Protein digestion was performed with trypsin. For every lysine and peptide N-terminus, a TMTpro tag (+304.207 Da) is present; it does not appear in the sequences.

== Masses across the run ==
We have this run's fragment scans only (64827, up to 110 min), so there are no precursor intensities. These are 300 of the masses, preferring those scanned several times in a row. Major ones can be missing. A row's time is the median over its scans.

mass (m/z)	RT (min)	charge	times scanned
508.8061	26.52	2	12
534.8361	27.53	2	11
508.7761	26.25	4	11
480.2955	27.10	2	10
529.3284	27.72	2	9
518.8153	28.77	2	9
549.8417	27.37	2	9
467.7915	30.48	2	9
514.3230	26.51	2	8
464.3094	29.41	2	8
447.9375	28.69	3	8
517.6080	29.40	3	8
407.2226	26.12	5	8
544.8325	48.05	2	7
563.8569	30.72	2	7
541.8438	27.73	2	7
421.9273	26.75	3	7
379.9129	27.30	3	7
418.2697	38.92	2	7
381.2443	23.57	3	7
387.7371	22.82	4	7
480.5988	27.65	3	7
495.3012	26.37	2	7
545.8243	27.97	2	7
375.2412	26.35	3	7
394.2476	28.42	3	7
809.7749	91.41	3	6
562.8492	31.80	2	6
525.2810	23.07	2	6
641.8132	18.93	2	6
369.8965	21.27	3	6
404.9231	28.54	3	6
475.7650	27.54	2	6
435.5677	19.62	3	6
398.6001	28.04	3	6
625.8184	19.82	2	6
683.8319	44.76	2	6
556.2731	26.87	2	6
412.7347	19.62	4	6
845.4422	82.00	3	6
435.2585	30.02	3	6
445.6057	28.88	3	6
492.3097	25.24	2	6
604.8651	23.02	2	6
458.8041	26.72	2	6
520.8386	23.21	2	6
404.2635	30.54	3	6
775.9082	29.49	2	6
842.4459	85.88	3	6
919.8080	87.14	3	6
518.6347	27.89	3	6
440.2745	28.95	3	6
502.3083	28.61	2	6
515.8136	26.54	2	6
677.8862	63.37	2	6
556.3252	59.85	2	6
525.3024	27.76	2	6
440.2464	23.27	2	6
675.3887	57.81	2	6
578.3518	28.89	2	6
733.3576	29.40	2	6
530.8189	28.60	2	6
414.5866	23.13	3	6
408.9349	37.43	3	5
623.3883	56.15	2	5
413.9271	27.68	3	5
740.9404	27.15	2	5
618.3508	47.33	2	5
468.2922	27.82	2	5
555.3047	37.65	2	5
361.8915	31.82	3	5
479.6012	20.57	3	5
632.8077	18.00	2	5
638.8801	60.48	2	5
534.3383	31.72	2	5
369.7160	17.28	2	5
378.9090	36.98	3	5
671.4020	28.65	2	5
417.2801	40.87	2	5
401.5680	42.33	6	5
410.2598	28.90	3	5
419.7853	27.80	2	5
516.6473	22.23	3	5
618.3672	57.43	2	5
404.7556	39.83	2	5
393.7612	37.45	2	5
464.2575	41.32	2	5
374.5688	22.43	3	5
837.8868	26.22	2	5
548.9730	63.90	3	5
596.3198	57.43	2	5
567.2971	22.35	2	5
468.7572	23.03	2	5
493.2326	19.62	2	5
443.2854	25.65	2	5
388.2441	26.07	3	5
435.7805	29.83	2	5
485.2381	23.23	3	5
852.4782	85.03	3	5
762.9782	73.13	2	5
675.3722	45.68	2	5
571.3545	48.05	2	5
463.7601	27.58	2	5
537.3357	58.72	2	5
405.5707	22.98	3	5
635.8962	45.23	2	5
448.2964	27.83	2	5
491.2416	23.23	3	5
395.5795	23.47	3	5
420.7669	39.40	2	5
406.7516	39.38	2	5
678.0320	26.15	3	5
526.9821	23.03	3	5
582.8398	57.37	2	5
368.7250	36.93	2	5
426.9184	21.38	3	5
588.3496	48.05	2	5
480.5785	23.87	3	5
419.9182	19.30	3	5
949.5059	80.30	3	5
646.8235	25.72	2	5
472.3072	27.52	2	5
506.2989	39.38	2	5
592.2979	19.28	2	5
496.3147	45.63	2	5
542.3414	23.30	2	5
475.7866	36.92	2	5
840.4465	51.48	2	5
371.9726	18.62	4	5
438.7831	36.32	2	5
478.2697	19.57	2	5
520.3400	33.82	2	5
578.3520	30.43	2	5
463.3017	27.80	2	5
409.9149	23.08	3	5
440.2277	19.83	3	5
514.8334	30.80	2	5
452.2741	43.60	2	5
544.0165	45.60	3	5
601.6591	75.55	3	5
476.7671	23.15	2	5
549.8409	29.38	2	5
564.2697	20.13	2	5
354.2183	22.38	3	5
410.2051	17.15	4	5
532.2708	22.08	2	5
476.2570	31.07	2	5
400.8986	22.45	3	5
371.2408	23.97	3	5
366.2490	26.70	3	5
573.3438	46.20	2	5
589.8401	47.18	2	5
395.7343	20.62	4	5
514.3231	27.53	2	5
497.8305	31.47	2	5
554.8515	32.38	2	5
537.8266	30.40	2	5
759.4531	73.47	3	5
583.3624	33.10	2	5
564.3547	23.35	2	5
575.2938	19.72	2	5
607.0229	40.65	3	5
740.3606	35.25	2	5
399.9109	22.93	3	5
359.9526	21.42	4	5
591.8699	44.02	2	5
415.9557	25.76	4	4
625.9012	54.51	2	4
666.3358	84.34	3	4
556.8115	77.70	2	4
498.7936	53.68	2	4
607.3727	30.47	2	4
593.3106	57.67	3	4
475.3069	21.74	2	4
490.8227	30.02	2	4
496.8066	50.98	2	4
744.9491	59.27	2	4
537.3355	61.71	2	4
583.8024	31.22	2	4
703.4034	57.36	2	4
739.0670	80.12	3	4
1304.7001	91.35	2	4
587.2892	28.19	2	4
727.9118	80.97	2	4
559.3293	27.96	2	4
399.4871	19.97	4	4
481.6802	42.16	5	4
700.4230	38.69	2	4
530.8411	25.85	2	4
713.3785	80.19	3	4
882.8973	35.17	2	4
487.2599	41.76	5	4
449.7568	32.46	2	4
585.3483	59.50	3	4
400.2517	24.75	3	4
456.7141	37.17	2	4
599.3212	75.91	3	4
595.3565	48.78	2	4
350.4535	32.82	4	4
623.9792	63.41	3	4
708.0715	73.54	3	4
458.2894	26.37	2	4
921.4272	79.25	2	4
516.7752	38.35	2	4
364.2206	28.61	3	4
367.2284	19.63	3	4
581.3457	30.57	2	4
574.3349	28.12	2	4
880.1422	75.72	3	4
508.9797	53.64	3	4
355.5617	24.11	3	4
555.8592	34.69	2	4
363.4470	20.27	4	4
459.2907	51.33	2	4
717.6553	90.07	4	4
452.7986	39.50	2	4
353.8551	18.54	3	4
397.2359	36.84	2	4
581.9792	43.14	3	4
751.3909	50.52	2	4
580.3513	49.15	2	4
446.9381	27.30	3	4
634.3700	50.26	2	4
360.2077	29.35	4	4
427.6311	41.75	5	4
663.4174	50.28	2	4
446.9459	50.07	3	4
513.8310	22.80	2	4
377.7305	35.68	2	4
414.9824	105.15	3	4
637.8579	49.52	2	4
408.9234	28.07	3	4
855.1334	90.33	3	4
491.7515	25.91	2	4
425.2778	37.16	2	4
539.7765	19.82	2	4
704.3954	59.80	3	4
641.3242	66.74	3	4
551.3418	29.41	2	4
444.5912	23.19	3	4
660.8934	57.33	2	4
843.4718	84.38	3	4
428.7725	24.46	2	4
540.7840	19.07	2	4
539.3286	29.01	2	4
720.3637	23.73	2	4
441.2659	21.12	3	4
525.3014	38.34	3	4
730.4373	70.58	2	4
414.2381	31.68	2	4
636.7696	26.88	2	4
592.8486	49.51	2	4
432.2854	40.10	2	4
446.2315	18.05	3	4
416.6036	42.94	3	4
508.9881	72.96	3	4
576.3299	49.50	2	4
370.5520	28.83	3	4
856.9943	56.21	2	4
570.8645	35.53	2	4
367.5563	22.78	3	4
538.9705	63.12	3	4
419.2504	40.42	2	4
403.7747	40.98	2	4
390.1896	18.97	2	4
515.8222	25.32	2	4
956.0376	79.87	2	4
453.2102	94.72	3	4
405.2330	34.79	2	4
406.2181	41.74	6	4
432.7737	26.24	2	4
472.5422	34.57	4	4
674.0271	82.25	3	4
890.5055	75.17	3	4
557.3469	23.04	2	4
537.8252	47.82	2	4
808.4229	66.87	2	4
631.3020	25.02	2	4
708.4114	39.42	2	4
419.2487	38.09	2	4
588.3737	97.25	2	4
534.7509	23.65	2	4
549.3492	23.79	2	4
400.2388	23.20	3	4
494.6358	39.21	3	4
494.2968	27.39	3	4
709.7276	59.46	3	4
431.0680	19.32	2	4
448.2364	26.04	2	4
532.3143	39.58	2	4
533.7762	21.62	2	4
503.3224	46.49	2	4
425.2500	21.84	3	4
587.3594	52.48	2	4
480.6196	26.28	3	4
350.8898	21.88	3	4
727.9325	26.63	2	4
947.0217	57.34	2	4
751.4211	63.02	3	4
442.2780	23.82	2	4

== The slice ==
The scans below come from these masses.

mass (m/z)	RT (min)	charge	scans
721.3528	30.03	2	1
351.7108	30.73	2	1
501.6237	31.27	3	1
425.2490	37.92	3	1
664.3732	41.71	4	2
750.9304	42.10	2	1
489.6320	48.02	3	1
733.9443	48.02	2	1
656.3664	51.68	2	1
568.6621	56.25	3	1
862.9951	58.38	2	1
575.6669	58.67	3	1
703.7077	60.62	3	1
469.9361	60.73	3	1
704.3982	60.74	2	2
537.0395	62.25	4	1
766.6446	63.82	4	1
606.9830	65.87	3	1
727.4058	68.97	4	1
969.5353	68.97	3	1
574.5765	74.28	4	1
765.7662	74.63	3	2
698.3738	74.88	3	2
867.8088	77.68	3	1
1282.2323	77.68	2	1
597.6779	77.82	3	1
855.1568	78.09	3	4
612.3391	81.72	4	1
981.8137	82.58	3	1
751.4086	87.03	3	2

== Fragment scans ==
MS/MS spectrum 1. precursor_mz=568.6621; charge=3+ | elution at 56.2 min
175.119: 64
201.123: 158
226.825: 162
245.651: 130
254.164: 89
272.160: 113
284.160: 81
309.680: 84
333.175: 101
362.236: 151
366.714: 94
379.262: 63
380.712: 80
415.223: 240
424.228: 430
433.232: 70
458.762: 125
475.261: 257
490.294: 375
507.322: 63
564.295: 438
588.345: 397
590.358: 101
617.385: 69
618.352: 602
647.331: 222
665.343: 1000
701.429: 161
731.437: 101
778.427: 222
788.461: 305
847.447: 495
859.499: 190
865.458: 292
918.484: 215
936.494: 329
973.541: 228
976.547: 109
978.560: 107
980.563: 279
Peak assignments: 175.119 is y1, 272.160 is int. ASI, 362.236 is b1, 475.261 is y4, 490.294 is b2, 588.345 is y5, 590.358 is a3, 618.352 is b3, 701.429 is y6, 731.437 is b4, 788.461 is y7, 859.499 is y8, 973.541 is y9
Possible sequences:
- GQQLNASIIAQTR - 99%

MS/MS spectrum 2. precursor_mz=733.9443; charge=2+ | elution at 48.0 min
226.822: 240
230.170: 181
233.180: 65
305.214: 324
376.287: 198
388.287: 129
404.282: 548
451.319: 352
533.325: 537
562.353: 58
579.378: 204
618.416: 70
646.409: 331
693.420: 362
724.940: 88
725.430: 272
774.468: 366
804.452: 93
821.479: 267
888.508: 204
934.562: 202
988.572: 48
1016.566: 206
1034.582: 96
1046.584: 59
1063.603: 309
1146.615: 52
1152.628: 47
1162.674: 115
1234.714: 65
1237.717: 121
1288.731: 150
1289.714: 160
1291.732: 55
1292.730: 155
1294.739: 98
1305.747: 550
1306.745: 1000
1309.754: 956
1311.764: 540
Peak assignments: 305.214 is intact tag, 376.287 is a1, 404.282 is b1, 451.319 is y1, 533.325 is b2, 562.353 is y2-NH3, 579.378 is y2, 618.416 is a3, 646.409 is b3, 693.420 is y3, 724.940 is parent-H2O 2+, 725.430 is parent-NH3 2+, 774.468 is b4, 804.452 is y4-NH3, 821.479 is y4, 888.508 is b5, 934.562 is y5, 988.572 is a6, 1016.566 is b6, 1046.584 is y6-NH3, 1063.603 is y6
Possible sequences:
- VELQNQK - 99%

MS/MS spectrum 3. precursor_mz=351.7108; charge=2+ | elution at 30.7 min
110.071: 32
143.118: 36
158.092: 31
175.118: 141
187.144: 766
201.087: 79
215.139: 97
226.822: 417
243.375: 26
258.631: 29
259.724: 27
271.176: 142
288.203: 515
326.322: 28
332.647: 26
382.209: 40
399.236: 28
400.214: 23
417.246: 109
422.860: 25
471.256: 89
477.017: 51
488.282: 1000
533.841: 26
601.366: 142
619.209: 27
Peak assignments: no assignments
Possible sequences: no peptide assigned

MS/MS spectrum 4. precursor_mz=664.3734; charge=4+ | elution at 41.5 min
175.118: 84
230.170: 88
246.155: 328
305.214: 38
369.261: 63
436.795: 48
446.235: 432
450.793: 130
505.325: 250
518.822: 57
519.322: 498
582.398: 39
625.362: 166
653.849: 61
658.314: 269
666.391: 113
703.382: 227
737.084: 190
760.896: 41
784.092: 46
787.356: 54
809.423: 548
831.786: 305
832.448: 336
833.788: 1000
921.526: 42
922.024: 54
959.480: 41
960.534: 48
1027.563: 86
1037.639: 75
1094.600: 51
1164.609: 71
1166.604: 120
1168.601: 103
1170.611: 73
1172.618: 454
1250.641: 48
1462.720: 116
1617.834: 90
Peak assignments: 175.118 is y1, 246.155 is y2, 305.214 is intact tag, 369.261 is b1 2+, 446.235 is y4, 450.793 is b2 2+, 519.322 is b3 2+, 625.362 is b5 2+, 653.849 is y9 2+, 658.314 is y6, 666.391 is b9 3+, 703.382 is y10 2+, 737.084 is b11 3+, 760.896 is y11 2+, 787.356 is y7, 809.423 is y12 2+, 959.480 is y14 2+, 960.534 is int. PDVSKE, 1037.639 is b3, 1617.834 is y12
Possible sequences:
- KYHPDVSKEPDAEAR - 99%

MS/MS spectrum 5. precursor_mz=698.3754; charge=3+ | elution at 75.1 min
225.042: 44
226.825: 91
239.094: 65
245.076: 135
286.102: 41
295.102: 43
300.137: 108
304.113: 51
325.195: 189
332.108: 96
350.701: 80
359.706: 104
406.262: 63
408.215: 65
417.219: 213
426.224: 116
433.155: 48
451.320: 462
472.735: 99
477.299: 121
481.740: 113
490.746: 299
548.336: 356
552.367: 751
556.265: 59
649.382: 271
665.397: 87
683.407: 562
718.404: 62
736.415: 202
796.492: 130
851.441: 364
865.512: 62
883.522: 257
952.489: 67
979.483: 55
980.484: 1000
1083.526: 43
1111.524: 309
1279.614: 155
Peak assignments: 245.076 is int. DE, 286.102 is int. TSD-H2O, 304.113 is int. TSD, 332.108 is int. SDE, 406.262 is b1, 433.155 is int. TSDE, 451.320 is y1, 477.299 is b2, 548.336 is b3, 552.367 is y2, 649.382 is b4, 665.397 is y3-H2O, 683.407 is y3, 718.404 is b5-H2O, 736.415 is b5, 796.492 is y4, 851.441 is b6, 865.512 is y5-H2O, 883.522 is y5, 952.489 is a7, 980.484 is b7, 1083.526 is a8, 1111.524 is b8, 1279.614 is b10-H2O
Possible sequences:
- TAATSDEMVSLMTK - 99%

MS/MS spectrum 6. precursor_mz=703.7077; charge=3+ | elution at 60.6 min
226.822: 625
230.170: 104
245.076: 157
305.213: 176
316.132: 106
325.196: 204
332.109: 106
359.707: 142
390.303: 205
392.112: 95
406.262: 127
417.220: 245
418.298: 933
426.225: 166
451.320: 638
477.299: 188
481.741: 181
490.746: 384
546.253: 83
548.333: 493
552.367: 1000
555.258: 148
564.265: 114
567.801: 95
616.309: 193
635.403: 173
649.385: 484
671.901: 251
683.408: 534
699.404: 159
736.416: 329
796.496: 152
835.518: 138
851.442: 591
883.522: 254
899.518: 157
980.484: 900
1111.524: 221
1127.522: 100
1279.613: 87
Against scan 5, the neutral mass is about 16.00 Da heavier. Shared peaks include scan 5's b5, b6, b7, y1, y2, y3, y4 and y5. Moved by the same mass: that scan's b8 to 1127.522.
Peak assignments: 245.076 is int. DE, 305.213 is intact tag, 332.109 is int. SDE, 392.112 is int. DEM(ox), 406.262 is b1, 451.320 is y1, 477.299 is b2, 548.333 is b3, 552.367 is y2, 649.385 is b4, 683.408 is y3, 736.416 is b5, 796.496 is y4, 851.442 is b6, 883.522 is y5, 980.484 is b7, 1127.522 is b8
Possible sequences:
- TAATSDEM(ox)VSLMTK - 98%

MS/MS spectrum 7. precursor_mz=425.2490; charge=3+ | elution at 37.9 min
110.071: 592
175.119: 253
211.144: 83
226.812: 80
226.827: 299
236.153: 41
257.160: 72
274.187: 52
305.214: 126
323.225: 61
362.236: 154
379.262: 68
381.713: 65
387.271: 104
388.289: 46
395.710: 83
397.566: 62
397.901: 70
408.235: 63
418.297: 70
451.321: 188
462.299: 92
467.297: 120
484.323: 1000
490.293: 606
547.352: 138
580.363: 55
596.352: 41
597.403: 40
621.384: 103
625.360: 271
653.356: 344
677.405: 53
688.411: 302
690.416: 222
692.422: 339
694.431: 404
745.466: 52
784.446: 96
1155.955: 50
Peak assignments: 110.071 is imm(H), 175.119 is y1, 211.144 is int. PL, 257.160 is y2-NH3, 274.187 is y2, 305.214 is intact tag, 362.236 is b1, 387.271 is y3, 395.710 is b4 2+, 462.299 is a2, 467.297 is y4-NH3, 484.323 is y4, 490.293 is b2, 621.384 is y5, 625.360 is a3, 653.356 is b3, 784.446 is y6
Possible sequences:
- GQYHPLVR - 99%

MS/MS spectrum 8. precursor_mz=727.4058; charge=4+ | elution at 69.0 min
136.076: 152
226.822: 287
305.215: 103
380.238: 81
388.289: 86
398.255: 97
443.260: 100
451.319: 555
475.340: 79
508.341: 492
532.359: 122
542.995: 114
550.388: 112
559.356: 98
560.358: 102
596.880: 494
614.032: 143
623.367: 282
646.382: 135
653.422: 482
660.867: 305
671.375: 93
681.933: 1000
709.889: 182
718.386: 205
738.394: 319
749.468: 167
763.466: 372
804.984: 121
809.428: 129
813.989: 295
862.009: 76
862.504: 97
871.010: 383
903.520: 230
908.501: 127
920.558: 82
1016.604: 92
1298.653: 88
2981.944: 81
Peak assignments: 136.076 is imm(Y), 305.215 is intact tag, 451.319 is y1, 475.340 is b3 2+, 508.341 is y2, 532.359 is b4 2+, 596.880 is b5 2+, 623.367 is y3, 653.422 is b6 2+, 681.933 is b7 2+, 738.394 is y4, 763.466 is b8 2+, 804.984 is b9-H2O 2+, 809.428 is y5, 813.989 is b9 2+, 862.009 is b10-H2O 2+, 862.504 is b10-NH3 2+, 871.010 is b10 2+
Possible sequences:
- KVLNELGYTNVEEADDGK - 99%

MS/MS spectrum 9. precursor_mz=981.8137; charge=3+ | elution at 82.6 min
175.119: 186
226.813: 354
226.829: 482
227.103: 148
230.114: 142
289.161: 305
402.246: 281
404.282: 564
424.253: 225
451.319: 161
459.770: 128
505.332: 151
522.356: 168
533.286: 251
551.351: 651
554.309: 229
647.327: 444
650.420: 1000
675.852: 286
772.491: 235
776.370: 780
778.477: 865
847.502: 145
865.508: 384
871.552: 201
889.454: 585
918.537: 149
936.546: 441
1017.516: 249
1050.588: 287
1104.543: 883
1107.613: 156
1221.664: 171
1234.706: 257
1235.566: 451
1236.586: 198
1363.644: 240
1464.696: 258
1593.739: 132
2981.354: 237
Peak assignments: 175.119 is y1, 230.114 is int. TQ, 289.161 is y2, 402.246 is y3, 404.282 is b1, 533.286 is y4, 551.351 is b2, 647.327 is y5, 650.420 is b3, 776.370 is y6, 778.477 is b4, 847.502 is b5-H2O, 865.508 is b5, 889.454 is y7, 918.537 is b6-H2O, 936.546 is b6, 1017.516 is y8, 1050.588 is b7, 1104.543 is y9, 1107.613 is b8, 1363.644 is y11, 1464.696 is y12, 1593.739 is y13
Possible sequences:
- VFVQSANGNEETQMSQIENMINR - 99%

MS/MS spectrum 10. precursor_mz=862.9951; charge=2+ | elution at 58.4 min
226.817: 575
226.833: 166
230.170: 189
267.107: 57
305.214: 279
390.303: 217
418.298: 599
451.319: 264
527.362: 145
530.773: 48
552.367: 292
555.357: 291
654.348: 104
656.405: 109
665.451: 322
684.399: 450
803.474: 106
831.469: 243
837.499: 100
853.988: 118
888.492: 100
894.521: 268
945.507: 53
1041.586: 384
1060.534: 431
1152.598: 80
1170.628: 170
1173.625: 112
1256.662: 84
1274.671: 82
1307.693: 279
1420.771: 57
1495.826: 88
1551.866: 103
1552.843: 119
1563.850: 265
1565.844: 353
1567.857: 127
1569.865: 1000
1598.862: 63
Peak assignments: 267.107 is int. HE, 305.214 is intact tag, 390.303 is a1, 418.298 is b1, 451.319 is y1, 527.362 is a2, 530.773 is b7 2+, 552.367 is y2, 555.357 is b2, 654.348 is y9 2+, 656.405 is a3, 665.451 is y3, 684.399 is b3, 803.474 is a4, 831.469 is b4, 837.499 is y5, 853.988 is parent-H2O 2+, 888.492 is b5, 894.521 is y6, 945.507 is b6, 1041.586 is y7, 1060.534 is b7, 1170.628 is y8, 1173.625 is b8, 1256.662 is b9-H2O, 1274.671 is b9, 1307.693 is y9
Possible sequences:
- LHEFGGDITK - 99%

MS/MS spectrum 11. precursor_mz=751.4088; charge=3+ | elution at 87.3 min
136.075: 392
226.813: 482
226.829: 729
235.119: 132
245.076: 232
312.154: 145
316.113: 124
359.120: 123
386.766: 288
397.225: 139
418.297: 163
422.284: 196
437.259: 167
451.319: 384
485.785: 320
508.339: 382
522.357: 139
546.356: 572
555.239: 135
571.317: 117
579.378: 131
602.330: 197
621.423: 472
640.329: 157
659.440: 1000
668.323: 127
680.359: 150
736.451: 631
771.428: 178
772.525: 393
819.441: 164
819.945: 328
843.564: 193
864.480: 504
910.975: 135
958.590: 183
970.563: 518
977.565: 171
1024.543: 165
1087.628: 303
Peak assignments: 136.075 is imm(Y), 418.297 is b1, 451.319 is y1, 508.339 is y2, 579.378 is y3, 680.359 is b3, 864.480 is b5, 977.565 is b6
Possible sequences:
- LM(ox)DLAIAEGEYFAGK - 99%
Likely interfering peptide: LQILADEYLPVDEGGIPHDGLK (4+, m/z 750.92): 546.356 is b2, 621.423 is y3, 659.440 is b3, 736.451 is y4, 772.525 is b4, 843.564 is b5, 958.590 is b6, 970.563 is y6, 1087.628 is b7

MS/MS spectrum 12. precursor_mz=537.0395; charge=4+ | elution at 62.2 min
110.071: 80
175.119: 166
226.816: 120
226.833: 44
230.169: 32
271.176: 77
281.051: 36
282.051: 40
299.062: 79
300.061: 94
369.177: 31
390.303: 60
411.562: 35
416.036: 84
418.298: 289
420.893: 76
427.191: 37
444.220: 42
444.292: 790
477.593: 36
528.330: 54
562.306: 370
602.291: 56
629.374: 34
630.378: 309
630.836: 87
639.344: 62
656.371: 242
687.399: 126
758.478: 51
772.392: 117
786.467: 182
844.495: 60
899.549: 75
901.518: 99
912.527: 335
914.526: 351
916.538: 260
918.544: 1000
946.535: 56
Peak assignments: 110.071 is imm(H), 175.119 is y1, 420.893 is b8 3+, 427.191 is y4-NH3, 444.220 is y4, 477.593 is b10 3+, 562.306 is b7 2+, 602.291 is y6, 630.836 is b8 2+, 772.392 is y8
Possible sequences:
- RYAEIADHLGLSAPGDR - 90%

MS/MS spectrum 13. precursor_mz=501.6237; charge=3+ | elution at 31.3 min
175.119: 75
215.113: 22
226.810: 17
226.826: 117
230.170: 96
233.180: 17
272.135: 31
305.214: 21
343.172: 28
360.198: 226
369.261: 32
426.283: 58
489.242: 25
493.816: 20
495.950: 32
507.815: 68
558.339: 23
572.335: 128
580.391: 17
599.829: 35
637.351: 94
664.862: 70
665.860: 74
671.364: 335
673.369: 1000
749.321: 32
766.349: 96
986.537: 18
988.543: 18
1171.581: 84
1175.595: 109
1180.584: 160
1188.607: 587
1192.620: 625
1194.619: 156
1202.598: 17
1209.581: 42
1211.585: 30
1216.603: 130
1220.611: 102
Peak assignments: 175.119 is y1, 215.113 is y2-NH3, 272.135 is y3-NH3, 305.214 is intact tag, 343.172 is y4-NH3, 360.198 is y4, 369.261 is b1 2+, 426.283 is b2 2+, 489.242 is y5, 495.950 is parent-NH3 3+, 507.815 is b3 2+, 572.335 is b4 2+, 749.321 is y7-NH3, 766.349 is y7
Possible sequences:
- KNYEAGGR - 99%

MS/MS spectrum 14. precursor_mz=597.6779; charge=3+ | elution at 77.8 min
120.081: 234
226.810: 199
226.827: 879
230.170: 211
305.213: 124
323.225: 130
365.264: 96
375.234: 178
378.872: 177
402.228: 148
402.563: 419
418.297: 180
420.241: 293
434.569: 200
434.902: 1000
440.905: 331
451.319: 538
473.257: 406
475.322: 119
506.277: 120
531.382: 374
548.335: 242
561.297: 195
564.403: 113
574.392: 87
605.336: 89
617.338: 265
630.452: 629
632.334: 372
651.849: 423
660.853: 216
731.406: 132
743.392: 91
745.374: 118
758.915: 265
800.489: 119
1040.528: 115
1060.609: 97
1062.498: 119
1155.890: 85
Peak assignments: 305.213 is intact tag, 375.234 is y3, 418.297 is b1, 531.382 is b2, 561.297 is y5, 630.452 is b3, 632.334 is y6, 731.406 is y7, 1060.609 is b7, 1062.498 is y10
Possible sequences:
- IIVVSDEVAADTVR - 99%

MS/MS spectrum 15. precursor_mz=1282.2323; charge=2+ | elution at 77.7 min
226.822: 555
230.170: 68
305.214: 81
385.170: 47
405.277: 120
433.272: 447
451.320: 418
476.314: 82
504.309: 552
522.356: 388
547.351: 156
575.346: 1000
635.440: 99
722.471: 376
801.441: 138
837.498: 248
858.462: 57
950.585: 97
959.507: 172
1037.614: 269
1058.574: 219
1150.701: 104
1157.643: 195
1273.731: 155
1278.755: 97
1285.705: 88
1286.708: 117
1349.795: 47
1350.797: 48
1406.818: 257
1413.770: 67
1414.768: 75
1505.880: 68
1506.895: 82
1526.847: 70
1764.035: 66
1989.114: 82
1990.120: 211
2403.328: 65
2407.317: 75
Peak assignments: 305.214 is intact tag, 385.170 is int. PEGT, 405.277 is a1, 433.272 is b1, 451.320 is y1, 476.314 is a2, 504.309 is b2, 522.356 is y2, 547.351 is a3, 575.346 is b3, 635.440 is y3, 722.471 is y4, 801.441 is b5, 837.498 is y5, 858.462 is b6, 950.585 is y6, 959.507 is b7, 1037.614 is y7, 1058.574 is b8, 1150.701 is y8, 1157.643 is b9, 1278.755 is y9, 1285.705 is b11, 1286.708 is b11 isotope, 1349.795 is y10, 1350.797 is y10 isotope, 1406.818 is y11, 1413.770 is b12, 1414.768 is b12 isotope, 1505.880 is y12, 1506.895 is y12 isotope, 1526.847 is b13, 1989.114 is y17
Possible sequences:
- QAAPEGTVVGAQISIDSLAK - 99%

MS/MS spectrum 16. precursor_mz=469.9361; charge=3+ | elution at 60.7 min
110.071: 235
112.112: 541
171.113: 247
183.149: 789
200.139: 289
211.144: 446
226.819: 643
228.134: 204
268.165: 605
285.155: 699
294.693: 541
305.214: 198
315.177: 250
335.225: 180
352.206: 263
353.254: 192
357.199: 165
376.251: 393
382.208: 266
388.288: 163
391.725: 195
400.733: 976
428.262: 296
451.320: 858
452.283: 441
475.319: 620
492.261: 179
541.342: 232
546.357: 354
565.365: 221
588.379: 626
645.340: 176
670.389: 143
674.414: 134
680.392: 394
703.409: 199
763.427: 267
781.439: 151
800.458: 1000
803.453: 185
Peak assignments: 305.214 is intact tag, 315.177 is y3-CH4SO, 376.251 is b1, 428.262 is y4-CH4SO, 475.319 is b2, 492.261 is y4, 541.342 is y5-CH4SO, 546.357 is b3, 670.389 is y6-CH4SO, 674.414 is b4, 803.453 is b5
Possible sequences:
- AVAQELIGM(ox)R - 90%

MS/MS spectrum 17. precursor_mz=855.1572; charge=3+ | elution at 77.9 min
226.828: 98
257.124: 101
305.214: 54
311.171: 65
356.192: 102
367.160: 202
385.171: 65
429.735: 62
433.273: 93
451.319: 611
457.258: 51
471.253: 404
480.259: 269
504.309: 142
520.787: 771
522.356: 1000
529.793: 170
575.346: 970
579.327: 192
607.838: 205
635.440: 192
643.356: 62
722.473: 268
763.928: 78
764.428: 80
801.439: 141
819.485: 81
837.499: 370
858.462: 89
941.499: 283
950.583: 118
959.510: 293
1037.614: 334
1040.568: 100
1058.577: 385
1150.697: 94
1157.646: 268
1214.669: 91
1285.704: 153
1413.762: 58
Same neutral mass as scan 15, at another charge and at about the same time. Shared peaks include that scan's y1, y2, y3, y4, y5, y6, y7 and y8.
Peak assignments: 257.124 is int. GAQ, 305.214 is intact tag, 356.192 is int. VGAQ, 385.171 is int. PEGT, 433.273 is b1, 451.319 is y1, 504.309 is b2, 522.356 is y2, 575.346 is b3, 635.440 is y3, 722.473 is y4, 801.439 is b5, 819.485 is y5-H2O, 837.499 is y5, 858.462 is b6, 941.499 is b7-H2O, 950.583 is y6, 959.510 is b7, 1037.614 is y7, 1040.568 is b8-H2O, 1058.577 is b8, 1150.697 is y8, 1157.646 is b9, 1214.669 is b10, 1285.704 is b11, 1413.762 is b12
Possible sequences:
- QAAPEGTVVGAQISIDSLAK - 99%

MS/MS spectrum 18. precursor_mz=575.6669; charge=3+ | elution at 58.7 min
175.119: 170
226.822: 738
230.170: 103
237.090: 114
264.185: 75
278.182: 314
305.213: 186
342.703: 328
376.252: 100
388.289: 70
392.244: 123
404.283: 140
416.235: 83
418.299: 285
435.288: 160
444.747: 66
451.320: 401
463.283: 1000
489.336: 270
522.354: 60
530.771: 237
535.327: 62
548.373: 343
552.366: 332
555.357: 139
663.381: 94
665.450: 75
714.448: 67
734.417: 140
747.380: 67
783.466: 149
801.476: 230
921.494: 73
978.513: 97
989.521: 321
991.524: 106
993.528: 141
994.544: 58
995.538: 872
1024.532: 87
The same neutral mass as scan 10, in a different charge state and at about the same time. Recurring here: scan 10's b1, b2, b7 2+, y1, y2 and y3.
Peak assignments: 278.182 is b2 2+, 305.213 is intact tag, 342.703 is b3 2+, 416.235 is b4 2+, 418.299 is b1, 444.747 is b5 2+, 451.320 is y1, 530.771 is b7 2+, 552.366 is y2, 555.357 is b2, 665.450 is y3
Possible sequences:
- LHEFGGDITK - 99%

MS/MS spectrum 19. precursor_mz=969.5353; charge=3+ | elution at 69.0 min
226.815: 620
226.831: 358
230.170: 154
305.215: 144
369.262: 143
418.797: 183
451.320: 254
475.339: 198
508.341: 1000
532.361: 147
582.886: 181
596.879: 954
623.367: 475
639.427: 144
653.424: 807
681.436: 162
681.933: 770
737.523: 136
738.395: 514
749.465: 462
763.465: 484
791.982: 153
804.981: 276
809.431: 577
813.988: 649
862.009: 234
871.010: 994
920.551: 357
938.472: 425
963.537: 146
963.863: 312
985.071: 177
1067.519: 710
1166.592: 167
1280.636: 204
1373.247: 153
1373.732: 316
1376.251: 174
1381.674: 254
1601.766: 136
The same neutral mass as scan 8, at another charge and at about the same time. The peaks in common include scan 8's b8 2+, b9 2+, b10 2+, y1, y2, y3, y4 and y5.
Peak assignments: 305.215 is intact tag, 369.262 is b1 2+, 418.797 is b2 2+, 451.320 is y1, 475.339 is b3 2+, 508.341 is y2, 532.361 is b4 2+, 596.879 is b5 2+, 623.367 is y3, 653.424 is b6 2+, 681.933 is b7 2+, 737.523 is b1, 738.395 is y4, 763.465 is b8 2+, 804.981 is b9-H2O 2+, 809.431 is y5, 813.988 is b9 2+, 862.009 is b10-H2O 2+, 871.010 is b10 2+, 920.551 is b11 2+, 938.472 is y6, 963.537 is parent-H2O 3+, 963.863 is parent-NH3 3+, 985.071 is b12 2+, 1067.519 is y7, 1166.592 is y8, 1280.636 is y9, 1381.674 is y10, 1601.766 is y12
Possible sequences:
- KVLNELGYTNVEEADDGK - 99%

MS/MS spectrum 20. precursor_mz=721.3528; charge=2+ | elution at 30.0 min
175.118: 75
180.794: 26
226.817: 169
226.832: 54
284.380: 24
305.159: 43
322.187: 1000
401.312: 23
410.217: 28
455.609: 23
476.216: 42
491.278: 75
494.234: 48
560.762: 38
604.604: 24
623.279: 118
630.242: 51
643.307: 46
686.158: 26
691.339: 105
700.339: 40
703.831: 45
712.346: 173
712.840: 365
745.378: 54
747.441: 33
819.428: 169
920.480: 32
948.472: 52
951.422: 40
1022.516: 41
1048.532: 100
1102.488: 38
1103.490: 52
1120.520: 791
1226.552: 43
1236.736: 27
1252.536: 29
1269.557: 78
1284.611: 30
Peak assignments: 175.118 is y1, 305.159 is y2-NH3, 322.187 is y2, 410.217 is b5 2+, 476.216 is y8 2+, 491.278 is b2, 494.234 is y4, 560.762 is b8 2+, 623.279 is y5, 712.346 is parent-H2O 2+, 712.840 is parent-NH3 2+, 819.428 is b5, 920.480 is a6, 948.472 is b6, 951.422 is y8, 1103.490 is b8-NH3, 1120.520 is b8
Possible sequences:
- ADRGDEGDFR - 99%

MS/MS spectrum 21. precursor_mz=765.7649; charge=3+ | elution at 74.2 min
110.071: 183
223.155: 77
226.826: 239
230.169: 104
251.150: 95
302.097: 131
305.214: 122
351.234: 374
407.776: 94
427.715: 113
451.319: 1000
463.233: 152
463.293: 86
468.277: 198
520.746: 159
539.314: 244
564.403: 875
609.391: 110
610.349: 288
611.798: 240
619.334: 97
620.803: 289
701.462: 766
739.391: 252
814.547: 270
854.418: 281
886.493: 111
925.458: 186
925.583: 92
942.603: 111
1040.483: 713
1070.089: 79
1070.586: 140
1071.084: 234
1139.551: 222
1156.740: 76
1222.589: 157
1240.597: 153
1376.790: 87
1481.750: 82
Peak assignments: 110.071 is imm(H), 223.155 is int. LH-CO, 251.150 is int. LH, 302.097 is int. DAD, 305.214 is intact tag, 351.234 is y3 2+, 407.776 is y4 2+, 451.319 is y1, 463.293 is y5-NH3 2+, 468.277 is b1, 539.314 is b2, 564.403 is y2, 610.349 is b3, 701.462 is y3, 739.391 is b4, 814.547 is y4, 854.418 is b5, 925.458 is b6, 925.583 is y5-NH3, 942.603 is y5, 1040.483 is b7, 1139.551 is b8, 1156.740 is y7, 1222.589 is b9-H2O, 1240.597 is b9, 1481.750 is b11
Possible sequences:
- YAAEDADVTLQLHLK - 99%

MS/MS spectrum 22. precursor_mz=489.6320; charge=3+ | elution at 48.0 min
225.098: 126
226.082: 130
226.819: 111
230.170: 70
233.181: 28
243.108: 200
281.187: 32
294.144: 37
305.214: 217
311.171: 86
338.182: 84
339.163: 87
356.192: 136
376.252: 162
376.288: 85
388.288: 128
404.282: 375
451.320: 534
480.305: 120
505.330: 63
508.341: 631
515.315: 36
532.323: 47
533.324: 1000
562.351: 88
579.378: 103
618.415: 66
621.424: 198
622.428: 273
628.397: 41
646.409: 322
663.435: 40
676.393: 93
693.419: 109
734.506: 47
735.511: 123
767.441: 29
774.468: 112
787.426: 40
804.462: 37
Same neutral mass as scan 2, in a different charge state and at about the same time. Shared peaks include scan 2's b1, b2, b3, b4, y1, y2 and y3.
Peak assignments: 243.108 is int. QN, 305.214 is intact tag, 356.192 is int. LQN, 376.288 is a1, 404.282 is b1, 451.320 is y1, 505.330 is a2, 515.315 is b2-H2O, 533.324 is b2, 562.351 is y2-NH3, 579.378 is y2, 618.415 is a3, 628.397 is b3-H2O, 646.409 is b3, 676.393 is y3-NH3, 693.419 is y3, 774.468 is b4
Possible sequences:
- VELQNQK - 99%

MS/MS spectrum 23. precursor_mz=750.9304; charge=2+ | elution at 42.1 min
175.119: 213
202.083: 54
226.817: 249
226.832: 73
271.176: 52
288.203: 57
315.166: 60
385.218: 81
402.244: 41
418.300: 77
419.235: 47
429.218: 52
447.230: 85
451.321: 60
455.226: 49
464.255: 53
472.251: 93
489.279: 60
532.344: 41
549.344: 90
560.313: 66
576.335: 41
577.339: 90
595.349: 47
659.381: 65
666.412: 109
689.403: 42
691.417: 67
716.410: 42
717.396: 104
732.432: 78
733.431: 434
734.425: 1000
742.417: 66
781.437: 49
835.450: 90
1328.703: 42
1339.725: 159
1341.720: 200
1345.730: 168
Peak assignments: 418.300 is b1, 451.321 is y1, 532.344 is b2, 666.412 is y3, 742.417 is parent-NH3 2+, 781.437 is y4, 835.450 is b5
Possible sequences:
- LNTSN(deam)NTK - 75%

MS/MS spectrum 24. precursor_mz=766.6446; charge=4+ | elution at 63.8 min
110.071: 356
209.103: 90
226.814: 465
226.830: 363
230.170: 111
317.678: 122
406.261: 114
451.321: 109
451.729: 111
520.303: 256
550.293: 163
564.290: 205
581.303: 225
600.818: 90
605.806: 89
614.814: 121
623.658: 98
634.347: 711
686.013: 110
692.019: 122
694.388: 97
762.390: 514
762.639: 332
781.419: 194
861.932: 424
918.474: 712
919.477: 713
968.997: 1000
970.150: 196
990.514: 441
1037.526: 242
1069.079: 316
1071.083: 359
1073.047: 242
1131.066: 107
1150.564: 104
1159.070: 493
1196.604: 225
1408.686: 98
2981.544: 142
Peak assignments: 110.071 is imm(H), 209.103 is int. AH, 406.261 is b1, 520.303 is b2, 564.290 is b8 2+, 581.303 is y5, 605.806 is b9-H2O 2+, 614.814 is b9 2+, 634.347 is b3, 692.019 is y19 3+, 694.388 is y6, 762.390 is parent-NH3 4+, 762.639 is parent-NH3 4+ isotope, 781.419 is y7, 861.932 is y16 2+, 918.474 is y17 2+, 919.477 is b6, 968.997 is y18 2+, 990.514 is b7, 1037.526 is y19 2+, 1073.047 is y20 2+, 1150.564 is y22-NH3 2+, 1159.070 is y22 2+, 1196.604 is y11, 1408.686 is y13
Possible sequences:
- TNNIGDAHTIGTRPDNGMLSLGVSYR - 99%

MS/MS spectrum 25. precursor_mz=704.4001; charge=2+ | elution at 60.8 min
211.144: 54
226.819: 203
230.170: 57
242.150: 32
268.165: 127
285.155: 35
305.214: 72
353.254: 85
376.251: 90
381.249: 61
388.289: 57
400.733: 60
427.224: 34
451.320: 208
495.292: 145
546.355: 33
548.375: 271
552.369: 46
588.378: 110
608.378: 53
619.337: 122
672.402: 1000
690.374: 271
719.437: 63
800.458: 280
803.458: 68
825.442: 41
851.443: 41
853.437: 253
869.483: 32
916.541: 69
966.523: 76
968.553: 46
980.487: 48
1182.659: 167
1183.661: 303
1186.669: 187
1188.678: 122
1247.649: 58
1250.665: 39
The same neutral mass as scan 16, at another charge and at about the same time. Recurring here: scan 16's b1, b3 and b5.
Peak assignments: 305.214 is intact tag, 376.251 is b1, 546.355 is b3, 672.402 is parent-CH4SO 2+, 803.458 is b5, 869.483 is y8-CH4SO, 916.541 is b6, 968.553 is y9-CH4SO
Possible sequences:
- AVAQELIGM(ox)R - 90%
Likely interfering peptide: ANEAYLQGQLGNPK (3+, m/z 704.39): 451.320 is y1, 548.375 is y2, 619.337 is b3, 690.374 is b4, 719.437 is y4, 853.437 is b5, 966.523 is b6

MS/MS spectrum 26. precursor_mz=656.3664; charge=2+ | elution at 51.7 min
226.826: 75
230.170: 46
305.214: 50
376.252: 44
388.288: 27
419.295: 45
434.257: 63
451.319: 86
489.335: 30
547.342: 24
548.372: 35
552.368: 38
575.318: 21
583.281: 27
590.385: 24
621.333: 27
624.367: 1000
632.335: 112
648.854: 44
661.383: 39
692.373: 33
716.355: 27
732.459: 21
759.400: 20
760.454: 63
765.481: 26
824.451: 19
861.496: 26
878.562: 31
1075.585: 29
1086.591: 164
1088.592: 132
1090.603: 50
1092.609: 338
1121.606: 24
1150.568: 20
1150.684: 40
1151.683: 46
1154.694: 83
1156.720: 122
Peak assignments: 305.214 is intact tag, 376.252 is b1, 489.335 is b2, 575.318 is y5, 590.385 is b3, 624.367 is parent-CH4SO 2+, 759.400 is y7-CH4SO, 760.454 is b5-CH4SO, 824.451 is b5
Possible sequences:
- ALTM(ox)SLAER - 90%

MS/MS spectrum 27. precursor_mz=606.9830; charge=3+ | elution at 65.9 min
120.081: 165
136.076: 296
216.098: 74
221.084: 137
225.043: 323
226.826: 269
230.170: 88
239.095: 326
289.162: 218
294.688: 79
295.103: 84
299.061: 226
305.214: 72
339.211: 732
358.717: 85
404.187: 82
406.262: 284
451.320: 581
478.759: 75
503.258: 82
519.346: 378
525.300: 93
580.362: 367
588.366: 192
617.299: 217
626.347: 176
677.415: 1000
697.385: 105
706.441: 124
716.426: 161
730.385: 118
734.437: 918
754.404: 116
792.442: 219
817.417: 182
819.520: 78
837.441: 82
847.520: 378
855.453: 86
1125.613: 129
Peak assignments: 120.081 is imm(F), 136.076 is imm(Y), 289.162 is y3, 305.214 is intact tag, 404.187 is y4, 503.258 is y5, 525.300 is b2, 617.299 is y6, 626.347 is b3, 697.385 is b4, 730.385 is y7, 754.404 is b5, 817.417 is y8, 837.441 is b6-H2O, 855.453 is b6
Possible sequences:
- GYTAGTFSLNVDGGR - 99%

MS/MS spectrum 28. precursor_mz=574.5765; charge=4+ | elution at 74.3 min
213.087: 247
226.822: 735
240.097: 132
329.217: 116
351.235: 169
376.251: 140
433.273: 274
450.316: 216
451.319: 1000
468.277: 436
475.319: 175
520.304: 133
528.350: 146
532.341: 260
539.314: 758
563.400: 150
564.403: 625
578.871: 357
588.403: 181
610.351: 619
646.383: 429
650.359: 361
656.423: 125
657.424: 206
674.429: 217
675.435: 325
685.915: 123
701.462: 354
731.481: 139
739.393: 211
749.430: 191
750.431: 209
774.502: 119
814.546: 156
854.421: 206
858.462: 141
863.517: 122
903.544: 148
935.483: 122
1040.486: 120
Same neutral mass as scan 21, in a different charge state and at about the same time. Shared peaks include scan 21's b4, b5, b7, y1, y2, y3, y3 2+ and y4.
Peak assignments: 351.235 is y3 2+, 451.319 is y1, 468.277 is b1, 528.350 is y6 2+, 539.314 is b2, 564.403 is y2, 578.871 is y7 2+, 610.351 is b3, 685.915 is y9 2+, 701.462 is y3, 739.393 is b4, 814.546 is y4, 854.421 is b5, 1040.486 is b7
Possible sequences:
- YAAEDADVTLQLHLK - 99%
Likely interfering peptide: AGVNPDLVYQAIR (3+, m/z 574.00): 433.273 is b2, 532.341 is b3, 646.383 is b4, 650.359 is y5, 749.430 is y6, 858.462 is b6

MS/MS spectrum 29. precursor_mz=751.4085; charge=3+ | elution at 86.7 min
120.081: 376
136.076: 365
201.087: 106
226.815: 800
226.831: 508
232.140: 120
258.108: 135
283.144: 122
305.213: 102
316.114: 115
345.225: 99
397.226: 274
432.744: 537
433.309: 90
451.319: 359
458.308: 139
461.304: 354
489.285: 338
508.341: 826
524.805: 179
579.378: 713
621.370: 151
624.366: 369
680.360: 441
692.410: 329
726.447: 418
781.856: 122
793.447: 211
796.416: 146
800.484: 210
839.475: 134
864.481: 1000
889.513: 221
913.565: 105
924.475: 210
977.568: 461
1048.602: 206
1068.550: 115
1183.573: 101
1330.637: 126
The same precursor as scan 11. Recurring here: that scan's b3, b5, b6, y1, y2 and y3.
Peak assignments: 120.081 is imm(F), 136.076 is imm(Y), 201.087 is int. AE, 258.108 is int. AEG, 305.213 is intact tag, 316.114 is int. EGE, 433.309 is y1-H2O, 451.319 is y1, 508.341 is y2, 579.378 is y3, 680.360 is b3, 726.447 is y4, 793.447 is b4, 800.484 is b5-CH4SO, 864.481 is b5, 889.513 is y5, 913.565 is b6-CH4SO, 977.568 is b6, 1048.602 is b7
Possible sequences:
- LM(ox)DLAIAEGEYFAGK - 99%

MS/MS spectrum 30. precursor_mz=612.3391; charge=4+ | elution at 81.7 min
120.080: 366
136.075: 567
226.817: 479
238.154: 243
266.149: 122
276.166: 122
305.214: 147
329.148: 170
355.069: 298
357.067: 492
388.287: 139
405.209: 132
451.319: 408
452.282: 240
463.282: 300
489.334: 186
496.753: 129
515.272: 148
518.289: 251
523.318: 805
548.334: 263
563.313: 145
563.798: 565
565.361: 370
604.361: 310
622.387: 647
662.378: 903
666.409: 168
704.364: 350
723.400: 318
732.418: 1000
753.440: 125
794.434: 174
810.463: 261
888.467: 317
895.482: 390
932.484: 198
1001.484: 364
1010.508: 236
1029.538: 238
Peak assignments: 120.080 is imm(F), 305.214 is intact tag, 451.319 is y1, 452.282 is b1, 523.318 is b2, 548.334 is y2-NH3, 565.361 is y2, 622.387 is b3, 666.409 is y3, 753.440 is y4, 794.434 is b5, 810.463 is y5, 1010.508 is b7
Possible sequences:
- FAVN(deam)GSEVSVIDLGSTNK - 95%

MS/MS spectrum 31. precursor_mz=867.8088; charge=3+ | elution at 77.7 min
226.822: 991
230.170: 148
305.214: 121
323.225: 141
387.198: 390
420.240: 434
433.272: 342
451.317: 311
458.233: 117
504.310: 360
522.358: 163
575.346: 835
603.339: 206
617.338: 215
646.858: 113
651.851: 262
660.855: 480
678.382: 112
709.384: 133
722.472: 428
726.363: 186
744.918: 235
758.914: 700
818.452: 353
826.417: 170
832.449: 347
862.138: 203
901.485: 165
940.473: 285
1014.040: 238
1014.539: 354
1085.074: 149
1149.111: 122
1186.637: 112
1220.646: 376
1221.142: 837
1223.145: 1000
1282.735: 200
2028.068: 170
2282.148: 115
Peak assignments: 305.214 is intact tag, 433.272 is b1, 451.317 is y1, 504.310 is b2, 522.358 is y2, 575.346 is b3, 722.472 is y4, 862.138 is parent-NH3 3+, 1014.040 is y17 2+, 1014.539 is y17 2+ isotope, 1085.074 is y19 2+
Possible sequences:
- QAAPEGTVVGAQISIDSLAK + a potassium ion in place of a proton (+37.956 Da) (site open) - 40%

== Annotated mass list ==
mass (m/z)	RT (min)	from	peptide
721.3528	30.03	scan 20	ADRGDEGDFR
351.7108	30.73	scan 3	no label
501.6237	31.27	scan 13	KNYEAGGR
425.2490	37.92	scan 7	GQYHPLVR
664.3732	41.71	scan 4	KYHPDVSKEPDAEAR
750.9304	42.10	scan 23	LNTSN(deam)NTK (uncertain)
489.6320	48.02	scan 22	VELQNQK
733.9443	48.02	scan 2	VELQNQK
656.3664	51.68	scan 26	ALTM(ox)SLAER
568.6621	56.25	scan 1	GQQLNASIIAQTR
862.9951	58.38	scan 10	LHEFGGDITK
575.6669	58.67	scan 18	LHEFGGDITK
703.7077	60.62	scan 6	TAATSDEM(ox)VSLMTK
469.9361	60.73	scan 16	AVAQELIGM(ox)R
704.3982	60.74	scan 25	AVAQELIGM(ox)R
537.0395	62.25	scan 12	RYAEIADHLGLSAPGDR
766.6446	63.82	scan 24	TNNIGDAHTIGTRPDNGMLSLGVSYR
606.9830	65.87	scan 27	GYTAGTFSLNVDGGR
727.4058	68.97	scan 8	KVLNELGYTNVEEADDGK
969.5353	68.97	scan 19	KVLNELGYTNVEEADDGK
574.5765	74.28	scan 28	YAAEDADVTLQLHLK
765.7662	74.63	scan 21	YAAEDADVTLQLHLK
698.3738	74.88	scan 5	TAATSDEMVSLMTK
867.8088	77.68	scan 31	QAAPEGTVVGAQISIDSLAK with a potassium ion in place of a proton (+37.956 Da) (unlocalised) (only a guess)
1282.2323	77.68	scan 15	QAAPEGTVVGAQISIDSLAK
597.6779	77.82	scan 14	IIVVSDEVAADTVR
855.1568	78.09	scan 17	QAAPEGTVVGAQISIDSLAK
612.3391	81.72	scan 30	FAVN(deam)GSEVSVIDLGSTNK
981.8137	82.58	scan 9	VFVQSANGNEETQMSQIENMINR
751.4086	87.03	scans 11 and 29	LM(ox)DLAIAEGEYFAGK